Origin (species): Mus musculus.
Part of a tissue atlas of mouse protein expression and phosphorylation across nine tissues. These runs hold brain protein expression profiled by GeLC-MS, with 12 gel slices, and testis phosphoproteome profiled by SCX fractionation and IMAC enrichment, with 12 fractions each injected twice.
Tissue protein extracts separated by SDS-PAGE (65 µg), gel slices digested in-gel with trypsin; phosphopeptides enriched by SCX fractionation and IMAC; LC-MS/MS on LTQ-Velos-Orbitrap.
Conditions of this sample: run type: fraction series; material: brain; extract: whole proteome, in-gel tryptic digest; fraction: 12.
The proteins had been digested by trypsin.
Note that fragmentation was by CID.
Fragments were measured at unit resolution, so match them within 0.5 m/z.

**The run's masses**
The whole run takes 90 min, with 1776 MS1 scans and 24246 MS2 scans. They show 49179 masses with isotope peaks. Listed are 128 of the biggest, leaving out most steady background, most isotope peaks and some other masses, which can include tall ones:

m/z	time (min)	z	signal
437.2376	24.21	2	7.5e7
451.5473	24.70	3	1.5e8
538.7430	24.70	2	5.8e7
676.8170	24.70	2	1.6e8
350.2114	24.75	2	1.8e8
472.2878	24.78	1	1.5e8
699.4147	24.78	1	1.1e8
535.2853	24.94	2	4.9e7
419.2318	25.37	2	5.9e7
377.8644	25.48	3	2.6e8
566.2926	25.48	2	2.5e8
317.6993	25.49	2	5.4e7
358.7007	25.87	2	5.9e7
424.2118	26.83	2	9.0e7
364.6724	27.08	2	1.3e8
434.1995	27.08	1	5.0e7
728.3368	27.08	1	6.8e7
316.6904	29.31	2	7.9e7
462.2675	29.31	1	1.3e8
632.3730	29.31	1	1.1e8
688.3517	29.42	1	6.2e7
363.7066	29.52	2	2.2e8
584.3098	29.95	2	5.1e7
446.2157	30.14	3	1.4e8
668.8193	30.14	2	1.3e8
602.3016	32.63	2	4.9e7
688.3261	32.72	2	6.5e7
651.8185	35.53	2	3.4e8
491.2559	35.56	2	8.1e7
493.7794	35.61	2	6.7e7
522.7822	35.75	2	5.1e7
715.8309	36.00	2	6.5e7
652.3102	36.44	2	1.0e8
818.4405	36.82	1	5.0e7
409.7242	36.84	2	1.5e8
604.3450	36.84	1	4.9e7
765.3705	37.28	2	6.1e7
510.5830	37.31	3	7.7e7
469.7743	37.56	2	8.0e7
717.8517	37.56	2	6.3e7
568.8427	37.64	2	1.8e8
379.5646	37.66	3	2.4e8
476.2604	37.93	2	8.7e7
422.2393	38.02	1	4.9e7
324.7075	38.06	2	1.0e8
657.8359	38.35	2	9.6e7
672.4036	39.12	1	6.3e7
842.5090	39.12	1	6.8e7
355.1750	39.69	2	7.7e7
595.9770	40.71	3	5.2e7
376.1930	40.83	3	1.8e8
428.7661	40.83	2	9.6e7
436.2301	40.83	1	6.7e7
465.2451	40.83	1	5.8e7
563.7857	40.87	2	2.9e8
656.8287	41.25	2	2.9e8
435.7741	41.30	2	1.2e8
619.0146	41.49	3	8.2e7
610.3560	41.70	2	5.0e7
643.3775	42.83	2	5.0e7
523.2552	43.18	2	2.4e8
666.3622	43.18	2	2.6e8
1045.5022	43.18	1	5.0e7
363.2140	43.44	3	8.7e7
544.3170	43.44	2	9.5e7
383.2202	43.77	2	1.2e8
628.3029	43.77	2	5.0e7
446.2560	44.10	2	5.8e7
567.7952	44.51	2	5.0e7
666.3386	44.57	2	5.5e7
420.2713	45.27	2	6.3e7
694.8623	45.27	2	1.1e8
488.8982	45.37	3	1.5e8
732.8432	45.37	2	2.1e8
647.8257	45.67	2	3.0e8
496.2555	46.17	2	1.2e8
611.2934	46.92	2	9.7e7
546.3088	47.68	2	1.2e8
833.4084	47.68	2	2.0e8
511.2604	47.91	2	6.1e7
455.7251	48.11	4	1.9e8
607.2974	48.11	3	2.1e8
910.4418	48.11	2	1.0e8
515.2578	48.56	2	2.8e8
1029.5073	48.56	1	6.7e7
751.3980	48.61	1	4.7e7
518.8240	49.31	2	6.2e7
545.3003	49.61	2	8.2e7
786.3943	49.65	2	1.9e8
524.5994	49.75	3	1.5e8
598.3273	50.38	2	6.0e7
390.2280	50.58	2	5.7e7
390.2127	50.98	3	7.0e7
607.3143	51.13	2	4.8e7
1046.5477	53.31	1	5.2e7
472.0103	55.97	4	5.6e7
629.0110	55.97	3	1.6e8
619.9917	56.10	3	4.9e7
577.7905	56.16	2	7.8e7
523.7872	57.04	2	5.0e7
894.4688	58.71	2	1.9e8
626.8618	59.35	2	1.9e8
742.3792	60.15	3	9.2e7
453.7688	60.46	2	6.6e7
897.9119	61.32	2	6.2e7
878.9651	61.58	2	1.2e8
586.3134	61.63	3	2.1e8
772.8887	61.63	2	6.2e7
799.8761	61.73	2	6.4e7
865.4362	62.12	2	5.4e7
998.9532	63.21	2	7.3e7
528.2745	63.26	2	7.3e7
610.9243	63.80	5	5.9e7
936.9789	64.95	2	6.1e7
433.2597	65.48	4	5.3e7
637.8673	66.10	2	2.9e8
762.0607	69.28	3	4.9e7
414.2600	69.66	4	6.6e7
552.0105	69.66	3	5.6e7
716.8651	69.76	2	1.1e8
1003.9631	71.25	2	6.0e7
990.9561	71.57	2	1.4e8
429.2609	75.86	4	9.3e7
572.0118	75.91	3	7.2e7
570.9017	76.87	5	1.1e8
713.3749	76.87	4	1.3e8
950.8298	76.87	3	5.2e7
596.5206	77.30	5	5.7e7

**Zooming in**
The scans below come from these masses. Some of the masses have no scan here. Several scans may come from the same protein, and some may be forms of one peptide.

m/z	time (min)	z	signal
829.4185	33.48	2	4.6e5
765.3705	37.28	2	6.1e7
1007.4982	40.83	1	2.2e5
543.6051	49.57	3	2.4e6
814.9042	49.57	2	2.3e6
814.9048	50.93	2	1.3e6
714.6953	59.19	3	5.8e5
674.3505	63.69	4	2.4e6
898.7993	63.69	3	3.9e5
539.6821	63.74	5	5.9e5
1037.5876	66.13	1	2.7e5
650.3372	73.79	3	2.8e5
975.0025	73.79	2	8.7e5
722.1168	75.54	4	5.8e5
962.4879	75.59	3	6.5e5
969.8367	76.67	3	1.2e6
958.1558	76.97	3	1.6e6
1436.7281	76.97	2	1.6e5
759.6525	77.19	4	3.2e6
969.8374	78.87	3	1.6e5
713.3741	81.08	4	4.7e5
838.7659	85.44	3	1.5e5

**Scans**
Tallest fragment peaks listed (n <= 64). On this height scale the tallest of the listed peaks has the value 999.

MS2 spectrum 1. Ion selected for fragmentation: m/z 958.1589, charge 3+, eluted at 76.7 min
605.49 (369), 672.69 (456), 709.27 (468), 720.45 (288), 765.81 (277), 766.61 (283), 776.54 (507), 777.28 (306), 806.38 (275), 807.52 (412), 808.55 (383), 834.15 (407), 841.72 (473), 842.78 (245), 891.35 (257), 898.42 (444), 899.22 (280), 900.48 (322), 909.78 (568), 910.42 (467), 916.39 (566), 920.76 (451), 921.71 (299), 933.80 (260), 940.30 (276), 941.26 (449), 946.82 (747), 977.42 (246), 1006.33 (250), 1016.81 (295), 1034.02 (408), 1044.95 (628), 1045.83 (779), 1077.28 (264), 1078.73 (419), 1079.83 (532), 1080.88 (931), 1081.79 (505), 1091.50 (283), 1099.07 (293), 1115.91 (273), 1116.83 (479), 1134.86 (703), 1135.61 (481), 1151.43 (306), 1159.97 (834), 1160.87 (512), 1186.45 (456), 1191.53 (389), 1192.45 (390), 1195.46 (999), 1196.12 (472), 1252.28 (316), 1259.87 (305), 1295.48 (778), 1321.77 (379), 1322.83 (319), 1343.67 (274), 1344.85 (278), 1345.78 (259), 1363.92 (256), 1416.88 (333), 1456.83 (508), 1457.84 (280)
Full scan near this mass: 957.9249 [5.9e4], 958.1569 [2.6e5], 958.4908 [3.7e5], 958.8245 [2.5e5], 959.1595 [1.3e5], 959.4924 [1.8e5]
Match: IADALASAAGHLDDLPGALSALSDLHAHK + a sodium ion in place of a proton (+21.982 Da) (site open) (fairly high, 90%)
What each peak is: 605.49 -> y5 | 672.69 -> b14++ | 709.27 -> y14++ | 720.45 -> y6 | 765.81 -> y15++ | 766.61 -> b9-H2O | 806.38 -> b17++ | 807.52 -> y7 | 834.15 -> y16++ | 841.72 -> b10 or b18++ | 898.42 -> b19++ | 920.76 -> y8 | 921.71 -> y8 isotope | 977.42 -> b21++ | 1016.81 -> y19++ | 1034.02 -> b22++ | 1077.28 -> b23++ | 1078.73 -> y10 | 1080.88 -> y21++ | 1134.86 -> b24++ | 1159.97 -> y23++ | 1191.53 -> b25++ | 1195.46 -> y24++ | 1259.87 -> b26++ | 1295.48 -> b27++ | 1343.67 -> b14 | 1344.85 -> y27++ | 1363.92 -> b28++ | 1416.88 -> y14 | 1456.83 -> b15 | 1457.84 -> b15 isotope

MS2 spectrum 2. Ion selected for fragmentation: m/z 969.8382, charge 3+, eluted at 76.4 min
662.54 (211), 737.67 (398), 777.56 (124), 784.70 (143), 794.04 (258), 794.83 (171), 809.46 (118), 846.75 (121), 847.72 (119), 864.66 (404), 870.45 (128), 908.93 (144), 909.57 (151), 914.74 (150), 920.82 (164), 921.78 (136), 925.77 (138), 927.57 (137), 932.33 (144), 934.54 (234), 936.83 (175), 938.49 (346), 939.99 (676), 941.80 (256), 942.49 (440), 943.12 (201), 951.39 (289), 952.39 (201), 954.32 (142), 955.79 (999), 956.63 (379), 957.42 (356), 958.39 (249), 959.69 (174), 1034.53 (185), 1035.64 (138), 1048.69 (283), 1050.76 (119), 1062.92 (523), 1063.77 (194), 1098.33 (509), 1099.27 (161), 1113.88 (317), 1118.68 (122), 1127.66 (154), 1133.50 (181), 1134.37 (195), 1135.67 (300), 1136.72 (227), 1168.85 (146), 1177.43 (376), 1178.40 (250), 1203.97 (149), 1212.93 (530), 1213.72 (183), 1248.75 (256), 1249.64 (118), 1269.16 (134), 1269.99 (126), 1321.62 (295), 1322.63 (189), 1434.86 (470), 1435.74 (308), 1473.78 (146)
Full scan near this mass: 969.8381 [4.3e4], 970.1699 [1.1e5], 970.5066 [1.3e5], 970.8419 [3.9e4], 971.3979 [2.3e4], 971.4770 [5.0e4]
Match: IADALASAAGHLDDLPGALSALSDLHAH[+57.0215]K (very low, 30%); or IADALASAAGHLDDLPGALSALSDLH[+57.0215]AHK (very low, 30%); or IADALASAAGHLDDLPGALSALSD[+57.0215]LHAHK (very low, 10%); or other (very low, 30%)
Too few site-determining ions to place the modification firmly.
What each peak is (top candidate): 662.54 -> y5 | 737.67 -> y14++ | 777.56 -> y6 | 794.04 -> y15++ | 864.66 -> y7 | 908.93 -> y17++ or y27+++ | 1048.69 -> y9 | 1062.92 -> y20++ | 1098.33 -> y21++ | 1118.68 -> y10-NH3 | 1135.67 -> y10 | 1136.72 -> y10 isotope | 1177.43 -> y23++ | 1212.93 -> y24++ | 1248.75 -> y11 | 1249.64 -> y11 isotope | 1269.16 -> y25++ | 1434.86 -> b15 | 1435.74 -> b15 isotope | 1473.78 -> y14

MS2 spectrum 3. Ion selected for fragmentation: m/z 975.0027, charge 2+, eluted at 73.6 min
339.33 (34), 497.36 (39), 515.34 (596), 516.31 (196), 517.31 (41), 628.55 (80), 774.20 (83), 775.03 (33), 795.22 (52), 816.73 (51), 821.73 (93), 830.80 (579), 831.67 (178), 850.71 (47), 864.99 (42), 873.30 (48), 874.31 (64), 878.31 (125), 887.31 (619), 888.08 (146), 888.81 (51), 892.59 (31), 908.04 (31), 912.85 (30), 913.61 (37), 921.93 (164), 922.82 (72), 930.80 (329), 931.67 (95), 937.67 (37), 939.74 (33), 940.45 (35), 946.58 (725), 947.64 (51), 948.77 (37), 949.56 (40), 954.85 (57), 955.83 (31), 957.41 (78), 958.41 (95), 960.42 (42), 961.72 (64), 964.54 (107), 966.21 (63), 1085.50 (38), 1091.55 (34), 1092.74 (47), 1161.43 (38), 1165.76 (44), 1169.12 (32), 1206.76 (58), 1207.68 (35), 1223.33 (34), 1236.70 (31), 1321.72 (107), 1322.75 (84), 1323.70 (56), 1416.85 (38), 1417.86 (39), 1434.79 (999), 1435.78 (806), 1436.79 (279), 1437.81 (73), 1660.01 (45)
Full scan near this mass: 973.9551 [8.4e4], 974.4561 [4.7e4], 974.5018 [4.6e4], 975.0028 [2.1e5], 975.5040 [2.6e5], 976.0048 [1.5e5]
Match: IADALASAAGHLDDLPGALSA (high, 98%)
What each peak is: 497.36 -> y6-H2O | 515.34 -> y6 | 516.31 -> y6 isotope | 628.55 -> y7 | 821.73 -> b18-H2O++ | 830.80 -> b18++ | 878.31 -> b19-H2O++ | 887.31 -> b19++ | 930.80 -> b20++ | 960.42 -> b11-H2O | 966.21 -> parent-H2O++ | 1091.55 -> b12 | 1165.76 -> y12 | 1206.76 -> b13 | 1207.68 -> b13 isotope | 1236.70 -> y13 | 1321.72 -> b14 | 1322.75 -> b14 isotope | 1416.85 -> b15-H2O | 1434.79 -> b15 | 1435.78 -> b15 isotope | 1660.01 -> b18

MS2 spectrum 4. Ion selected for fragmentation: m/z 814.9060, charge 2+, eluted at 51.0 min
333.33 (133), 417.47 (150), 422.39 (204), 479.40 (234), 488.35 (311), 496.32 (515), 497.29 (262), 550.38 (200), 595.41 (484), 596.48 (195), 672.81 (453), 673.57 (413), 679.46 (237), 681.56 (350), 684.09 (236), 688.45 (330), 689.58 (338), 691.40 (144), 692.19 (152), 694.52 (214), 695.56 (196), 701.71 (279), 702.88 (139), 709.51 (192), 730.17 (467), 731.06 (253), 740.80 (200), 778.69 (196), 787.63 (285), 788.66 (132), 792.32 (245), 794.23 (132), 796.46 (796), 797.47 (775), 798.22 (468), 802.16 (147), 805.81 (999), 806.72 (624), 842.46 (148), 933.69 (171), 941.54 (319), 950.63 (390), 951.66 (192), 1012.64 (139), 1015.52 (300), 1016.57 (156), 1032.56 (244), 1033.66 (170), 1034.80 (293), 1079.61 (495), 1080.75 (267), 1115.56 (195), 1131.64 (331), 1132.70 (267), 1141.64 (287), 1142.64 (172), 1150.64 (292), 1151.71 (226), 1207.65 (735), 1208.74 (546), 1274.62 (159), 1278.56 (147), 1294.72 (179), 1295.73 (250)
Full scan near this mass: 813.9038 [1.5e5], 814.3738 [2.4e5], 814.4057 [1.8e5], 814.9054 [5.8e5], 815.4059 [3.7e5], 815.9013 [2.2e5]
Match: [+57.0215]-IGGHGAEYVAEALER (medium, 70%); or IGGH[+57.0215]GAEYVAEALER (very low, 10%); or other (very low, 20%)
Too few site-determining ions to place the modification firmly.
What each peak is (top candidate): 417.47 -> y3 | 422.39 -> b4 | 479.40 -> b5 | 488.35 -> y4 | 550.38 -> b6 | 672.81 -> y12++ | 679.46 -> b7 | 688.45 -> y6 | 701.71 -> y13++ | 730.17 -> y14++ | 787.63 -> y7 | 788.66 -> y7 isotope | 805.81 -> parent-H2O++ | 842.46 -> b8 | 941.54 -> b9 | 950.63 -> y8 | 951.66 -> y8 isotope | 1012.64 -> b10 | 1079.61 -> y9 | 1080.75 -> y9 isotope | 1141.64 -> b11 | 1142.64 -> b11 isotope | 1150.64 -> y10 | 1151.71 -> y10 isotope | 1207.65 -> y11 | 1208.74 -> y11 isotope

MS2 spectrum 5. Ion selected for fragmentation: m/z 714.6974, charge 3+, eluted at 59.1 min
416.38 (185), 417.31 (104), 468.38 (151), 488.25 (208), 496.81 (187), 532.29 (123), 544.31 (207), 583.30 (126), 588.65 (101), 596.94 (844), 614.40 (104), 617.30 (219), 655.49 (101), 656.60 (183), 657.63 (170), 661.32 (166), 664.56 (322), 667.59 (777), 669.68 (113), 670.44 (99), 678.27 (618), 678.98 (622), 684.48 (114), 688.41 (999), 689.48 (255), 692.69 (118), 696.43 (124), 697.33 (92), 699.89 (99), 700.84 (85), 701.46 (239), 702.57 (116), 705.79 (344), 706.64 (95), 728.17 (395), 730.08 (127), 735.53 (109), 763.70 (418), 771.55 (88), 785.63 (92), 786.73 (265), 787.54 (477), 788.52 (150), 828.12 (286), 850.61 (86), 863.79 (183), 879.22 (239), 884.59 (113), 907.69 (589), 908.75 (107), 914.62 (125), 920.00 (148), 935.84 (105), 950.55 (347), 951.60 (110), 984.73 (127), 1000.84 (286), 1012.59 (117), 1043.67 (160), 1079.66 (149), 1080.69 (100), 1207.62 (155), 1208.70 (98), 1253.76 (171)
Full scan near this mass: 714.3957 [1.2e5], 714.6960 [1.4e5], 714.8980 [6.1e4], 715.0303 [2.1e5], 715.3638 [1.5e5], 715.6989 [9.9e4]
Match: AAWGK[+57.0215]IGGHGAEYVAEALER (low, 40%); or [+57.0215]-AAWGKIGGHGAEYVAEALER (very low, 15%); or AAWGKIGGH[+57.0215]GAEYVAEALER (very low, 15%); or other (very low, 30%)
Too few site-determining ions to place the modification firmly.
What each peak is (top candidate): 468.38 -> b9++ or y13+++ | 488.25 -> y4 | 496.81 -> b10++ | 532.29 -> b11++ | 596.94 -> b12++ | 617.30 -> y5 | 667.59 -> y18+++ | 678.27 -> b13++ | 684.48 -> b6 | 688.41 -> y6 | 689.48 -> y6 isotope | 701.46 -> y13++ | 728.17 -> b14++ | 730.08 -> y14++ | 763.70 -> b15++ | 786.73 -> y15++ | 787.54 -> y7 | 788.52 -> y7 isotope | 828.12 -> b16++ | 863.79 -> b17++ | 879.22 -> y16++ | 907.69 -> y17++ | 920.00 -> b18++ | 950.55 -> y8 | 951.60 -> y8 isotope | 984.73 -> b19++ | 1000.84 -> y18++ | 1079.66 -> y9 | 1080.69 -> y9 isotope | 1207.62 -> y11 | 1208.70 -> y11 isotope

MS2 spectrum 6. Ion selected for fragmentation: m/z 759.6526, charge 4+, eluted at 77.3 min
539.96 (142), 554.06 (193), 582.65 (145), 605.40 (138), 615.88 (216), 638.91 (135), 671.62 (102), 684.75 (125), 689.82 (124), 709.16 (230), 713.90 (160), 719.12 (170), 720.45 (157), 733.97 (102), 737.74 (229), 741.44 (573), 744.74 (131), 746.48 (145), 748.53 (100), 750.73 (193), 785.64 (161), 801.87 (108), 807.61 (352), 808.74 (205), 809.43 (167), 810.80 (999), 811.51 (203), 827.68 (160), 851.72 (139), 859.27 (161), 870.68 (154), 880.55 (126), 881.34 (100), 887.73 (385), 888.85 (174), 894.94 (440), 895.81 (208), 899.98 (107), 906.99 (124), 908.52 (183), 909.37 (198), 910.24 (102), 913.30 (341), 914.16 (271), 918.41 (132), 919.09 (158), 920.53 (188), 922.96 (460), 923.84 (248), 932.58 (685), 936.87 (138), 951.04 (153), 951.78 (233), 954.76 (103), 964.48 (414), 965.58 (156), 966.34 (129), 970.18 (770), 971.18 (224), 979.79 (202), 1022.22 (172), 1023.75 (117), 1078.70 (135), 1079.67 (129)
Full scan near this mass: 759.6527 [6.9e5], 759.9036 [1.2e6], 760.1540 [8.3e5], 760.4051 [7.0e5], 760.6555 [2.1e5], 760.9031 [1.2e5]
Match: KIAD[+57.0215]ALASAAGHLDDLPGALSALSDLHAHK (very low, 25%); or [+57.0215]-KIADALASAAGHLDDLPGALSALSDLHAHK (very low, 20%); or K[+57.0215]IADALASAAGHLDDLPGALSALSDLHAHK (very low, 10%); or KIADALASAAGH[+57.0215]LDDLPGALSALSDLHAHK (very low, 5%); or other (low, 40%)
Too few site-determining ions to place the modification firmly.
What each peak is (top candidate): 605.40 -> y5 | 720.45 -> y6 | 807.61 -> y7 | 808.74 -> y7 isotope | 809.43 -> b8-H2O | 810.80 -> b16++ | 880.55 -> y17++ or b9-H2O | 887.73 -> b18++ | 920.53 -> y8 | 922.96 -> b19++ | 932.58 -> y28+++ | 970.18 -> y29+++ | 979.79 -> b20++ | 1078.70 -> y10

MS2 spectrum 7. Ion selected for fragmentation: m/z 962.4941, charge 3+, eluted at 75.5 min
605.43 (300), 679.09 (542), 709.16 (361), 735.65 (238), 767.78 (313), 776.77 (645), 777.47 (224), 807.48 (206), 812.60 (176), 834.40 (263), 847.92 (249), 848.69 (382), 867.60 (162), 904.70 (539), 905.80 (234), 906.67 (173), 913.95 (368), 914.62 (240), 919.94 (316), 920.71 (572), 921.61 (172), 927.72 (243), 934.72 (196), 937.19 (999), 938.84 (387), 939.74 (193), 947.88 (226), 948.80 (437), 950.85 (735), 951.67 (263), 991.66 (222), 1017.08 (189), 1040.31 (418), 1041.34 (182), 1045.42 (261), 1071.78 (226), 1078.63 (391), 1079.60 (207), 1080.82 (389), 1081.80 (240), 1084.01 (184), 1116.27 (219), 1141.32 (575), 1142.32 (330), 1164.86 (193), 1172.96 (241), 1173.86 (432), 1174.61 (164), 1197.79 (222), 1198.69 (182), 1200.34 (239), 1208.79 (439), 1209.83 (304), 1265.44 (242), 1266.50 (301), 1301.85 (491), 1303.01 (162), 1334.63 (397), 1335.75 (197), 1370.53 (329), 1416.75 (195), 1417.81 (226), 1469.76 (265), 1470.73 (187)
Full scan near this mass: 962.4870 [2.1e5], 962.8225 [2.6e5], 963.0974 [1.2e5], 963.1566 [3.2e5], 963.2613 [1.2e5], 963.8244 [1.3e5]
Match: VADALANAAGHLDDLPGALSALSDLHAHK with a sodium ion in place of a proton (+21.982 Da) (unlocalised) (fairly high, 90%)
What each peak is: 605.43 -> y5 | 679.09 -> b14++ | 709.16 -> y14++ | 735.65 -> b15++ | 807.48 -> y7 | 812.60 -> b17++ | 834.40 -> y16++ | 847.92 -> b18++ | 867.60 -> y26+++ | 904.70 -> b19++ | 913.95 -> b28+++ | 920.71 -> y8 | 921.61 -> y8 isotope | 947.88 -> b20++ or y18++ | 991.66 -> y9 or b11 | 1040.31 -> b22++ | 1045.42 -> y20++ | 1078.63 -> y10 | 1079.60 -> y10 isotope | 1080.82 -> y21++ | 1084.01 -> b23++ | 1116.27 -> y22++ | 1141.32 -> b24++ | 1172.96 -> y23++ | 1197.79 -> b25++ | 1208.79 -> y24++ | 1265.44 -> y25++ | 1266.50 -> b26++ | 1301.85 -> b27++ | 1370.53 -> b28++ | 1416.75 -> y14 | 1469.76 -> b15 | 1470.73 -> b15 isotope

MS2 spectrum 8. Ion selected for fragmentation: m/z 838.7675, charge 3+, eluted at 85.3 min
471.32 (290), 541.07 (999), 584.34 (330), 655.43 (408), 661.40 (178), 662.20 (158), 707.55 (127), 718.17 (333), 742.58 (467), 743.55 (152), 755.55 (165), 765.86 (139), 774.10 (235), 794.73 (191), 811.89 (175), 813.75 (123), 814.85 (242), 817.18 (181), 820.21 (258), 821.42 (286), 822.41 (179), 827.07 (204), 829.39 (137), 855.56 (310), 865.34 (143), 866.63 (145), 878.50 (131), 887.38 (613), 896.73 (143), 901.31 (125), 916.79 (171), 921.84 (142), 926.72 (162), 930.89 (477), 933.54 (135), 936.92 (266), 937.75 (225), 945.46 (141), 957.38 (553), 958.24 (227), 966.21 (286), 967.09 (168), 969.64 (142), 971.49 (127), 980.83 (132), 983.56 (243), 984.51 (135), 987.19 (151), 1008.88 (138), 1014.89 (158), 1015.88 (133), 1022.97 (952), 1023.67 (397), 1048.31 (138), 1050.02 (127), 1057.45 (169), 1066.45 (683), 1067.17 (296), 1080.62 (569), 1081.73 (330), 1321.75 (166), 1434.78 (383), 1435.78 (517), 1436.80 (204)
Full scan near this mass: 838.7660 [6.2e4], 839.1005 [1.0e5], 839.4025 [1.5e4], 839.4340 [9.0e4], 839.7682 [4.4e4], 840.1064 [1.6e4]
Relative to scan 3, the neutral mass is about 565.29 Da heavier. The peaks in common include scan 3's b14, b15, b19++ and b20++. Moved by the same mass: that scan's y6 to 1080.62 (y11 here).
Match: IADALASAAGHLDDLPGALSALSDLH (high, 99%)
What each peak is: 471.32 -> y4 | 541.07 -> y11++ | 584.34 -> y5 | 655.43 -> y6 | 661.40 -> b14++ | 718.17 -> b15++ | 742.58 -> y7 | 743.55 -> y7 isotope | 855.56 -> y8 | 887.38 -> b19++ | 930.89 -> b20++ | 936.92 -> y19++ | 966.21 -> b21++ | 980.83 -> y20++ | 983.56 -> y10 | 984.51 -> y10 isotope | 1022.97 -> b22++ | 1066.45 -> b23++ | 1080.62 -> y11 | 1081.73 -> y11 isotope | 1321.75 -> b14 | 1434.78 -> b15

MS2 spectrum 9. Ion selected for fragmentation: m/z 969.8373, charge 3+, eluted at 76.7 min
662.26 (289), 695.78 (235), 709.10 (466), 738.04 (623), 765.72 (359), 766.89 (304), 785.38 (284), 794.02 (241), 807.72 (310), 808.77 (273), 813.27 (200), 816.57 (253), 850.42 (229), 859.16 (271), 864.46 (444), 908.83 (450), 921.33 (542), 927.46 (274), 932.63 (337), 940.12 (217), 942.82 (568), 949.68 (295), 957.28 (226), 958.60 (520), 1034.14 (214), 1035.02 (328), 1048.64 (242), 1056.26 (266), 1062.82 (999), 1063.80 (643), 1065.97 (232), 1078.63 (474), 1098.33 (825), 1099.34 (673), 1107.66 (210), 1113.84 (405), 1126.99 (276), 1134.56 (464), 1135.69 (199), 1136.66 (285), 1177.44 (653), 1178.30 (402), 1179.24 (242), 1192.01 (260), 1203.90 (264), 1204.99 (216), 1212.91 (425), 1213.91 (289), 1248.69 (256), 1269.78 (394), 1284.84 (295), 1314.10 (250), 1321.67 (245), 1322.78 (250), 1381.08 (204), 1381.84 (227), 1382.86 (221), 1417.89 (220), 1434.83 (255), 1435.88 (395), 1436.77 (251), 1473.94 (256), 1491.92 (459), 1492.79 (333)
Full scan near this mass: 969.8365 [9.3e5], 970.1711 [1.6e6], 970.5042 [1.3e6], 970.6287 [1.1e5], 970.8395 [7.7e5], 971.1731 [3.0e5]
Match: IADALASAAGHLDDLPGALSALSDLHAH[+57.0215]K (very low, 30%); or IADALASAAGHLDDLPGALSALSDLH[+57.0215]AHK (very low, 30%); or IADALASAAGHLDDLPGALSALSD[+57.0215]LHAHK (very low, 10%); or other (very low, 30%)
Too few site-determining ions to place the modification firmly.
What each peak is (top candidate): 662.26 -> y5 | 709.10 -> y20+++ or b15-H2O++ | 794.02 -> y15++ | 864.46 -> y7 | 908.83 -> y17++ or y27+++ | 1034.14 -> y19++ | 1048.64 -> y9 | 1062.82 -> y20++ | 1065.97 -> b23++ | 1098.33 -> y21++ | 1177.44 -> y23++ | 1212.91 -> y24++ | 1248.69 -> y11 | 1321.67 -> b14 | 1322.78 -> b14 isotope | 1381.08 -> b28++ | 1434.83 -> b15 | 1473.94 -> y14

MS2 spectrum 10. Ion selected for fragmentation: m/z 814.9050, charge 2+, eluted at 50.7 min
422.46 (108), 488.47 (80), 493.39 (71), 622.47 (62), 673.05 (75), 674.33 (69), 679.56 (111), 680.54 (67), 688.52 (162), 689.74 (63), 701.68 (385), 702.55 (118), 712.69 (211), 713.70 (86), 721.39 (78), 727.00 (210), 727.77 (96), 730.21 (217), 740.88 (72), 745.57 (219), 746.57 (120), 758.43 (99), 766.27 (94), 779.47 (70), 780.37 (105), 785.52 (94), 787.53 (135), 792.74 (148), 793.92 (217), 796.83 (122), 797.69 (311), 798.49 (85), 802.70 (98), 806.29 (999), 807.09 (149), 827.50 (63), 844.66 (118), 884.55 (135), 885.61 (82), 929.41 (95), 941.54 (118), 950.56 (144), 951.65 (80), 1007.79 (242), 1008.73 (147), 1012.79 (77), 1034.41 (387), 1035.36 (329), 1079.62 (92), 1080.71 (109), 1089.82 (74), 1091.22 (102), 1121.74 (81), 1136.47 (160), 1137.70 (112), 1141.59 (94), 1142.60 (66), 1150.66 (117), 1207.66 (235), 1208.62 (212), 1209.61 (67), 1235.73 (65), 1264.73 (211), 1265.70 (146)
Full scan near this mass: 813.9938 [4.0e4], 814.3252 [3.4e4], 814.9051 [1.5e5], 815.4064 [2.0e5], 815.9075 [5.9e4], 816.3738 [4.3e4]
Match: no reliable match

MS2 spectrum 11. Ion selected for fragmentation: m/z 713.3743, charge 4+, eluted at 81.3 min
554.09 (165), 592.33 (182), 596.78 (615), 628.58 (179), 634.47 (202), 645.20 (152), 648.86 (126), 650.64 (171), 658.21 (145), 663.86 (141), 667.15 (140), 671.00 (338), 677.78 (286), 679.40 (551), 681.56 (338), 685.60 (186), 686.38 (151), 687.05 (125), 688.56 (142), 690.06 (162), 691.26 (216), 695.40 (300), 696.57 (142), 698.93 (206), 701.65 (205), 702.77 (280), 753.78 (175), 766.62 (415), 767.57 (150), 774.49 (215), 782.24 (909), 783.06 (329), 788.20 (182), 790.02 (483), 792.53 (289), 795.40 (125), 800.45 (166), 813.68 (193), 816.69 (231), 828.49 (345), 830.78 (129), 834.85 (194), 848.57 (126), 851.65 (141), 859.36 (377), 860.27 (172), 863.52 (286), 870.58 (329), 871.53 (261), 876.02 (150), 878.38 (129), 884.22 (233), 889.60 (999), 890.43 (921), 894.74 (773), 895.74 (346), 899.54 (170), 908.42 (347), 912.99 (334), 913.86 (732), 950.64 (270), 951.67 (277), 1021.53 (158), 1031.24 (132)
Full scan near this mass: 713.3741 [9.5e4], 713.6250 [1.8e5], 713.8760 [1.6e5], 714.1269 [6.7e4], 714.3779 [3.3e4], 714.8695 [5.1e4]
Match: KIADALASAAGHLDDLPGALSALSDLHAH (high, 99%)
What each peak is: 554.09 -> b12++ or b17+++ | 592.33 -> y5 | 671.00 -> y20+++ | 679.40 -> y6 | 701.65 -> y14++ | 774.49 -> y7-H2O | 782.24 -> b16++ | 792.53 -> y7 | 816.69 -> y16++ | 830.78 -> b17++ | 859.36 -> b18++ | 863.52 -> y8 | 870.58 -> y27+++ | 894.74 -> b19++ | 908.42 -> y28+++ | 950.64 -> y9

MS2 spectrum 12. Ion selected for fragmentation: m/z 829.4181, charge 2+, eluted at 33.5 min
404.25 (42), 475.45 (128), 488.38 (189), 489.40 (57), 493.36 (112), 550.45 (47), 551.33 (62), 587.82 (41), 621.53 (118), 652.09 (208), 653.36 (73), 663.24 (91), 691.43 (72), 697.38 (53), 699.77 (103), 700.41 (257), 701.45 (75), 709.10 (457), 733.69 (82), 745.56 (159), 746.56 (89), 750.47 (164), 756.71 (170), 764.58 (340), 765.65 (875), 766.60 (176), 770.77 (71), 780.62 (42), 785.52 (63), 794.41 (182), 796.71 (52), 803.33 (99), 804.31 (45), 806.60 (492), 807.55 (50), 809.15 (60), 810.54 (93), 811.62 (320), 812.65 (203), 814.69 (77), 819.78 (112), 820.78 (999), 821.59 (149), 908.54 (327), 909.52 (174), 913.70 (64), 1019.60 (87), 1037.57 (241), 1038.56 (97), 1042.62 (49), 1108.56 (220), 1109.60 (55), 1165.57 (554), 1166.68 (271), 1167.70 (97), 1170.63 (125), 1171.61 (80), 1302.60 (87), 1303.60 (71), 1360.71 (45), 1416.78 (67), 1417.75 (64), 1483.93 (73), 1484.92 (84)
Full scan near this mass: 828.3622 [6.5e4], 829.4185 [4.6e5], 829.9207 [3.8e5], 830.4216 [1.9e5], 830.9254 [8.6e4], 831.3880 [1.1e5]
Match: KIGGHGAEYGAEALER (high, 99%)
What each peak is: 475.45 -> b5-H2O | 488.38 -> y4 | 489.40 -> y4 isotope | 493.36 -> b5 | 550.45 -> b6 | 621.53 -> b7 or b13++ | 652.09 -> y12++ | 709.10 -> y14++ | 745.56 -> y7 | 746.56 -> y7 isotope | 750.47 -> b8 | 765.65 -> y15++ | 820.78 -> parent-H2O++ | 908.54 -> y8 | 909.52 -> y8 isotope | 913.70 -> b9 | 1019.60 -> y9-H2O | 1037.57 -> y9 | 1038.56 -> y9 isotope | 1108.56 -> y10 | 1109.60 -> y10 isotope | 1165.57 -> y11 | 1166.68 -> y11 isotope | 1170.63 -> b12 | 1171.61 -> b12 isotope | 1302.60 -> y12 | 1303.60 -> y12 isotope | 1416.78 -> y14 | 1417.75 -> y14 isotope | 1483.93 -> b15 | 1484.92 -> b15 isotope

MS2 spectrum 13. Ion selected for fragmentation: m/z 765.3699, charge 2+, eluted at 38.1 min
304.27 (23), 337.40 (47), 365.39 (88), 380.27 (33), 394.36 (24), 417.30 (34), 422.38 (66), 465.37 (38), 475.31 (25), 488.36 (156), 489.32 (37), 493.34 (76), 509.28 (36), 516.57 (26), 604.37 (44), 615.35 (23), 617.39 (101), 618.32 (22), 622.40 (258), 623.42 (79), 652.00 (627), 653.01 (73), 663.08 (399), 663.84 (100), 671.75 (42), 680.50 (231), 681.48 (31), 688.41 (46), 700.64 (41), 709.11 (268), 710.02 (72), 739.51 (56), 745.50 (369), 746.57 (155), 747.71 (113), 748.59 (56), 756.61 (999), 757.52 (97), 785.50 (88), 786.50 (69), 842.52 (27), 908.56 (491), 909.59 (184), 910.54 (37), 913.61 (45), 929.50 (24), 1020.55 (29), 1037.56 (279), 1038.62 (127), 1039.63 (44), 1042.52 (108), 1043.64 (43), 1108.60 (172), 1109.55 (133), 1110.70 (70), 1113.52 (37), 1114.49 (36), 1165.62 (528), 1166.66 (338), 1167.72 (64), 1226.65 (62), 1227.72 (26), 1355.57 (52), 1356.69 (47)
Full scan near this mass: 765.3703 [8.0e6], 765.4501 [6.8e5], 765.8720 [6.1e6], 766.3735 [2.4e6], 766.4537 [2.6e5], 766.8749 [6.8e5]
Relative to scan 12, this peptide measures about 128.10 Da lighter. Shared peaks include scan 12's y4, y7, y8, y9, y10, y11, y12++ and y14++. Shifted by that mass: that scan's b5 to 365.39 (b4 here), b6 to 422.38 (b5 here), b8 to 622.40 (b7 here), b9 to 785.50 (b8 here), b12 to 1042.52 (b11 here).
Match: IGGHGAEYGAEALER (high, 99%)
What each peak is: 304.27 -> y2 | 337.40 -> a4 | 365.39 -> b4 | 394.36 -> a5 | 417.30 -> y3 | 422.38 -> b5 | 465.37 -> a6 | 475.31 -> b6-H2O | 488.36 -> y4 | 489.32 -> y4 isotope | 493.34 -> b6 | 604.37 -> b7-H2O | 617.39 -> y5 | 618.32 -> y5 isotope | 622.40 -> b7 | 623.42 -> b7 isotope | 652.00 -> y12++ | 680.50 -> y13++ | 688.41 -> y6 | 709.11 -> y14++ | 745.50 -> y7 | 746.57 -> y7 isotope | 756.61 -> parent-H2O++ | 785.50 -> b8 | 842.52 -> b9 | 908.56 -> y8 | 909.59 -> y8 isotope | 913.61 -> b10 | 1020.55 -> y9-NH3 | 1037.56 -> y9 | 1038.62 -> y9 isotope | 1042.52 -> b11 | 1043.64 -> b11 isotope | 1108.60 -> y10 | 1109.55 -> y10 isotope | 1113.52 -> b12 | 1165.62 -> y11 | 1166.66 -> y11 isotope | 1226.65 -> b13 | 1227.72 -> b13 isotope | 1355.57 -> b14 | 1356.69 -> b14 isotope

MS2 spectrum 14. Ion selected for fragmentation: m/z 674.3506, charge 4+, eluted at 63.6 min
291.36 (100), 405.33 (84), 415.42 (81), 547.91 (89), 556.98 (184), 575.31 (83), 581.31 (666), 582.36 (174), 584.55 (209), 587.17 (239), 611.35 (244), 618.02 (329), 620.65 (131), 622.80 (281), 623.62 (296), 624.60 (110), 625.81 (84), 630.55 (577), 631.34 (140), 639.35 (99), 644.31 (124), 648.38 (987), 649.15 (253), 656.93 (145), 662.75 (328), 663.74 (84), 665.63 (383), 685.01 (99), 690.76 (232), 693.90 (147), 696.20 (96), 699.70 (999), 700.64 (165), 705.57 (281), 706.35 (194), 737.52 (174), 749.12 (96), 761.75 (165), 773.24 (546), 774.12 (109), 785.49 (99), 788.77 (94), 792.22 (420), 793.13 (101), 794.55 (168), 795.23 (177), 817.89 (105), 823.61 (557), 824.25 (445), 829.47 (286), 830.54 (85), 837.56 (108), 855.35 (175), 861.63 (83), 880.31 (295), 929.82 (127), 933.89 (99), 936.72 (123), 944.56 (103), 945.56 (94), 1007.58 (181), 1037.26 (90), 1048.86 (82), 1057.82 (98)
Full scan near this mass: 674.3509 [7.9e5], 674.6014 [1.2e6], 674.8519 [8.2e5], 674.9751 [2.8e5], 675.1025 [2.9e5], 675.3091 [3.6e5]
Match: LLSHC[+57.0215]LLVTLASHHPADFTPAVHAS (high, 99%)
What each peak is: 291.36 -> y6++ | 415.42 -> y8++ | 556.98 -> y11++ | 581.31 -> y6 | 582.36 -> y6 isotope | 611.35 -> b5 | 693.90 -> y13++ | 737.52 -> y14++ | 773.24 -> y15++ | 792.22 -> b14++ | 823.61 -> y23+++ | 829.47 -> y8 or y16++ | 837.56 -> b7 | 880.31 -> y17++ | 929.82 -> y18++ | 936.72 -> b8 | 944.56 -> y9 | 1057.82 -> b19++

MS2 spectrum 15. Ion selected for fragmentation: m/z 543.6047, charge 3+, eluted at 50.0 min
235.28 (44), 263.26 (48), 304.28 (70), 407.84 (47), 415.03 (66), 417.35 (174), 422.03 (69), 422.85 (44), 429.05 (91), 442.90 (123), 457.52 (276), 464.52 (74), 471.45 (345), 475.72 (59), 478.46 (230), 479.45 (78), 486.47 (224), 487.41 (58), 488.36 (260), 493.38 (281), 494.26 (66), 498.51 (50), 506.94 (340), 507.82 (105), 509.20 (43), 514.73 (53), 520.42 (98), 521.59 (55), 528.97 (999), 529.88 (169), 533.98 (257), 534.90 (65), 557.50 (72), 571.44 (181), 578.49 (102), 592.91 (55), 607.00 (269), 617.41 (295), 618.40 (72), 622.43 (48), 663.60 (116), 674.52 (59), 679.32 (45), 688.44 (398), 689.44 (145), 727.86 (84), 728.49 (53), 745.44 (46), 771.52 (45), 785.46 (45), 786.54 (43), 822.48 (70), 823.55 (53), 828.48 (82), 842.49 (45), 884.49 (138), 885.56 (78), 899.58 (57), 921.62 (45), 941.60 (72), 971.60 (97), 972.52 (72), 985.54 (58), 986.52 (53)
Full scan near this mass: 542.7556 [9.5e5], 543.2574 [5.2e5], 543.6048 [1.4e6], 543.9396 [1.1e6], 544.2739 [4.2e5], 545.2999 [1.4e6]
Match: unidentified

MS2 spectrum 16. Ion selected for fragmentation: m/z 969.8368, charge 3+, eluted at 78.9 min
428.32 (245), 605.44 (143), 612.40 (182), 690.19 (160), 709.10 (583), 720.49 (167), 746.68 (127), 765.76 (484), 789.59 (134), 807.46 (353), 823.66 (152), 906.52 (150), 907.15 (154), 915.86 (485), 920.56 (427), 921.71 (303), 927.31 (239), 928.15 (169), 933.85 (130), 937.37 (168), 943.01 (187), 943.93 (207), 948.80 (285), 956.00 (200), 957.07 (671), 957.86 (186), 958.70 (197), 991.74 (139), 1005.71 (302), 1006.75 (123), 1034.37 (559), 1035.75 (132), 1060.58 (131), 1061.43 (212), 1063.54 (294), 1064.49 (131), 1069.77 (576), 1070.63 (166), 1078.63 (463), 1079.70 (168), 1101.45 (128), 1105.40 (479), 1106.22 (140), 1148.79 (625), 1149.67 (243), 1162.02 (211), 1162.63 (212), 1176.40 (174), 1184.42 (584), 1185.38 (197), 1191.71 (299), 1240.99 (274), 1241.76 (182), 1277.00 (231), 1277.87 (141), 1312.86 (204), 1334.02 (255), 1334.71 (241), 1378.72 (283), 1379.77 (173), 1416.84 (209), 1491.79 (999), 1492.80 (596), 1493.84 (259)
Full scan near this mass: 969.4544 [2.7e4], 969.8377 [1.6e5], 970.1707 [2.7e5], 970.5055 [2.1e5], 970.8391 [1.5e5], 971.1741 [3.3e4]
Match: IAD[+57.0215]ALASAAGHLDDLPGALSALSDLHAHK (low, 40%); or [+57.0215]-IADALASAAGHLDDLPGALSALSDLHAHK (very low, 30%); or other (very low, 30%)
Too few site-determining ions to place the modification firmly.
What each peak is (top candidate): 428.32 -> b4 | 605.44 -> y5 | 612.40 -> b6 | 690.19 -> b14++ or y20+++ | 709.10 -> y14++ | 720.49 -> y6 | 746.68 -> b15++ | 765.76 -> y15++ | 807.46 -> y7 | 823.66 -> b17++ | 906.52 -> b19-H2O++ | 915.86 -> b19++ | 920.56 -> y8 | 921.71 -> y8 isotope | 937.37 -> y18++ | 1005.71 -> y19++ | 1034.37 -> y20++ | 1060.58 -> y10-H2O or y21-H2O++ | 1069.77 -> y21++ | 1078.63 -> y10 | 1079.70 -> y10 isotope | 1105.40 -> y22++ | 1148.79 -> y23++ | 1184.42 -> y24++ | 1191.71 -> y11 | 1240.99 -> y25++ | 1312.86 -> b27++ | 1378.72 -> b14 | 1379.77 -> b14 isotope | 1416.84 -> y14 | 1491.79 -> b15 | 1492.80 -> b15 isotope

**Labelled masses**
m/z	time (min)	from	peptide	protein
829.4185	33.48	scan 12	KIGGHGAEYGAEALER	Hba (or a close relative)
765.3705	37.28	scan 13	IGGHGAEYGAEALER	Hba (or a close relative)
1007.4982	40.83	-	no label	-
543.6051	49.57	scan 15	no label	-
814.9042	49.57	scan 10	no label	-
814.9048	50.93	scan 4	[+57.0215]-IGGHGAEYVAEALER (uncertain)	a variant or close relative of Hba, if the peptide is right
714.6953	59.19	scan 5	AAWGK[+57.0215]IGGHGAEYVAEALER (only a guess)	a variant or close relative of Hba, if the peptide is right
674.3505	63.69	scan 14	LLSHC[+57.0215]LLVTLASHHPADFTPAVHAS	Hba (or a close relative)
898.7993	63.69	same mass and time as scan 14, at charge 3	LLSHC[+57.0215]LLVTLASHHPADFTPAVHAS	Hba (or a close relative)
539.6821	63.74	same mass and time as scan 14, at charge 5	LLSHC[+57.0215]LLVTLASHHPADFTPAVHAS	Hba (or a close relative)
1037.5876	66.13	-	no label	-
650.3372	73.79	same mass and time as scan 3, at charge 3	IADALASAAGHLDDLPGALSA	a variant or close relative of Hba
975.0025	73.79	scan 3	IADALASAAGHLDDLPGALSA	a variant or close relative of Hba
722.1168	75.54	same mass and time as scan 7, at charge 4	VADALANAAGHLDDLPGALSALSDLHAHK, carrying a sodium ion in place of a proton (+21.982 Da) at an undetermined site	a variant or close relative of Hba
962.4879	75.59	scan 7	VADALANAAGHLDDLPGALSALSDLHAHK with a sodium ion in place of a proton (+21.982 Da) (unlocalised)	a variant or close relative of Hba
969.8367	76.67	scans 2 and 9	IADALASAAGHLDDLPGALSALSDLHAH[+57.0215]K (only a guess)	a variant or close relative of Hba, if the peptide is right
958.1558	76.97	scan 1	IADALASAAGHLDDLPGALSALSDLHAHK and a sodium ion in place of a proton (+21.982 Da), position not fixed by the fragments	a variant or close relative of Hba
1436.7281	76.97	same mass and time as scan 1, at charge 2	IADALASAAGHLDDLPGALSALSDLHAHK with a sodium ion in place of a proton (+21.982 Da); the site is not settled	a variant or close relative of Hba
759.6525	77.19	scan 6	KIAD[+57.0215]ALASAAGHLDDLPGALSALSDLHAHK (only a guess)	a variant or close relative of Hba, if the peptide is right
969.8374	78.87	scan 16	IAD[+57.0215]ALASAAGHLDDLPGALSALSDLHAHK (only a guess)	a variant or close relative of Hba, if the peptide is right
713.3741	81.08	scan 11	KIADALASAAGHLDDLPGALSALSDLHAH	a variant or close relative of Hba
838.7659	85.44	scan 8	IADALASAAGHLDDLPGALSALSDLH	a variant or close relative of Hba

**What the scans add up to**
- Scans 1, 3, 7, 8, 11, 12, 13 and 14: 8 peptides of Hemoglobin subunit alpha (Hba, P01942) or of its close relatives. Scans 2, 4, 5, 6, 9 and 16 may belong here too.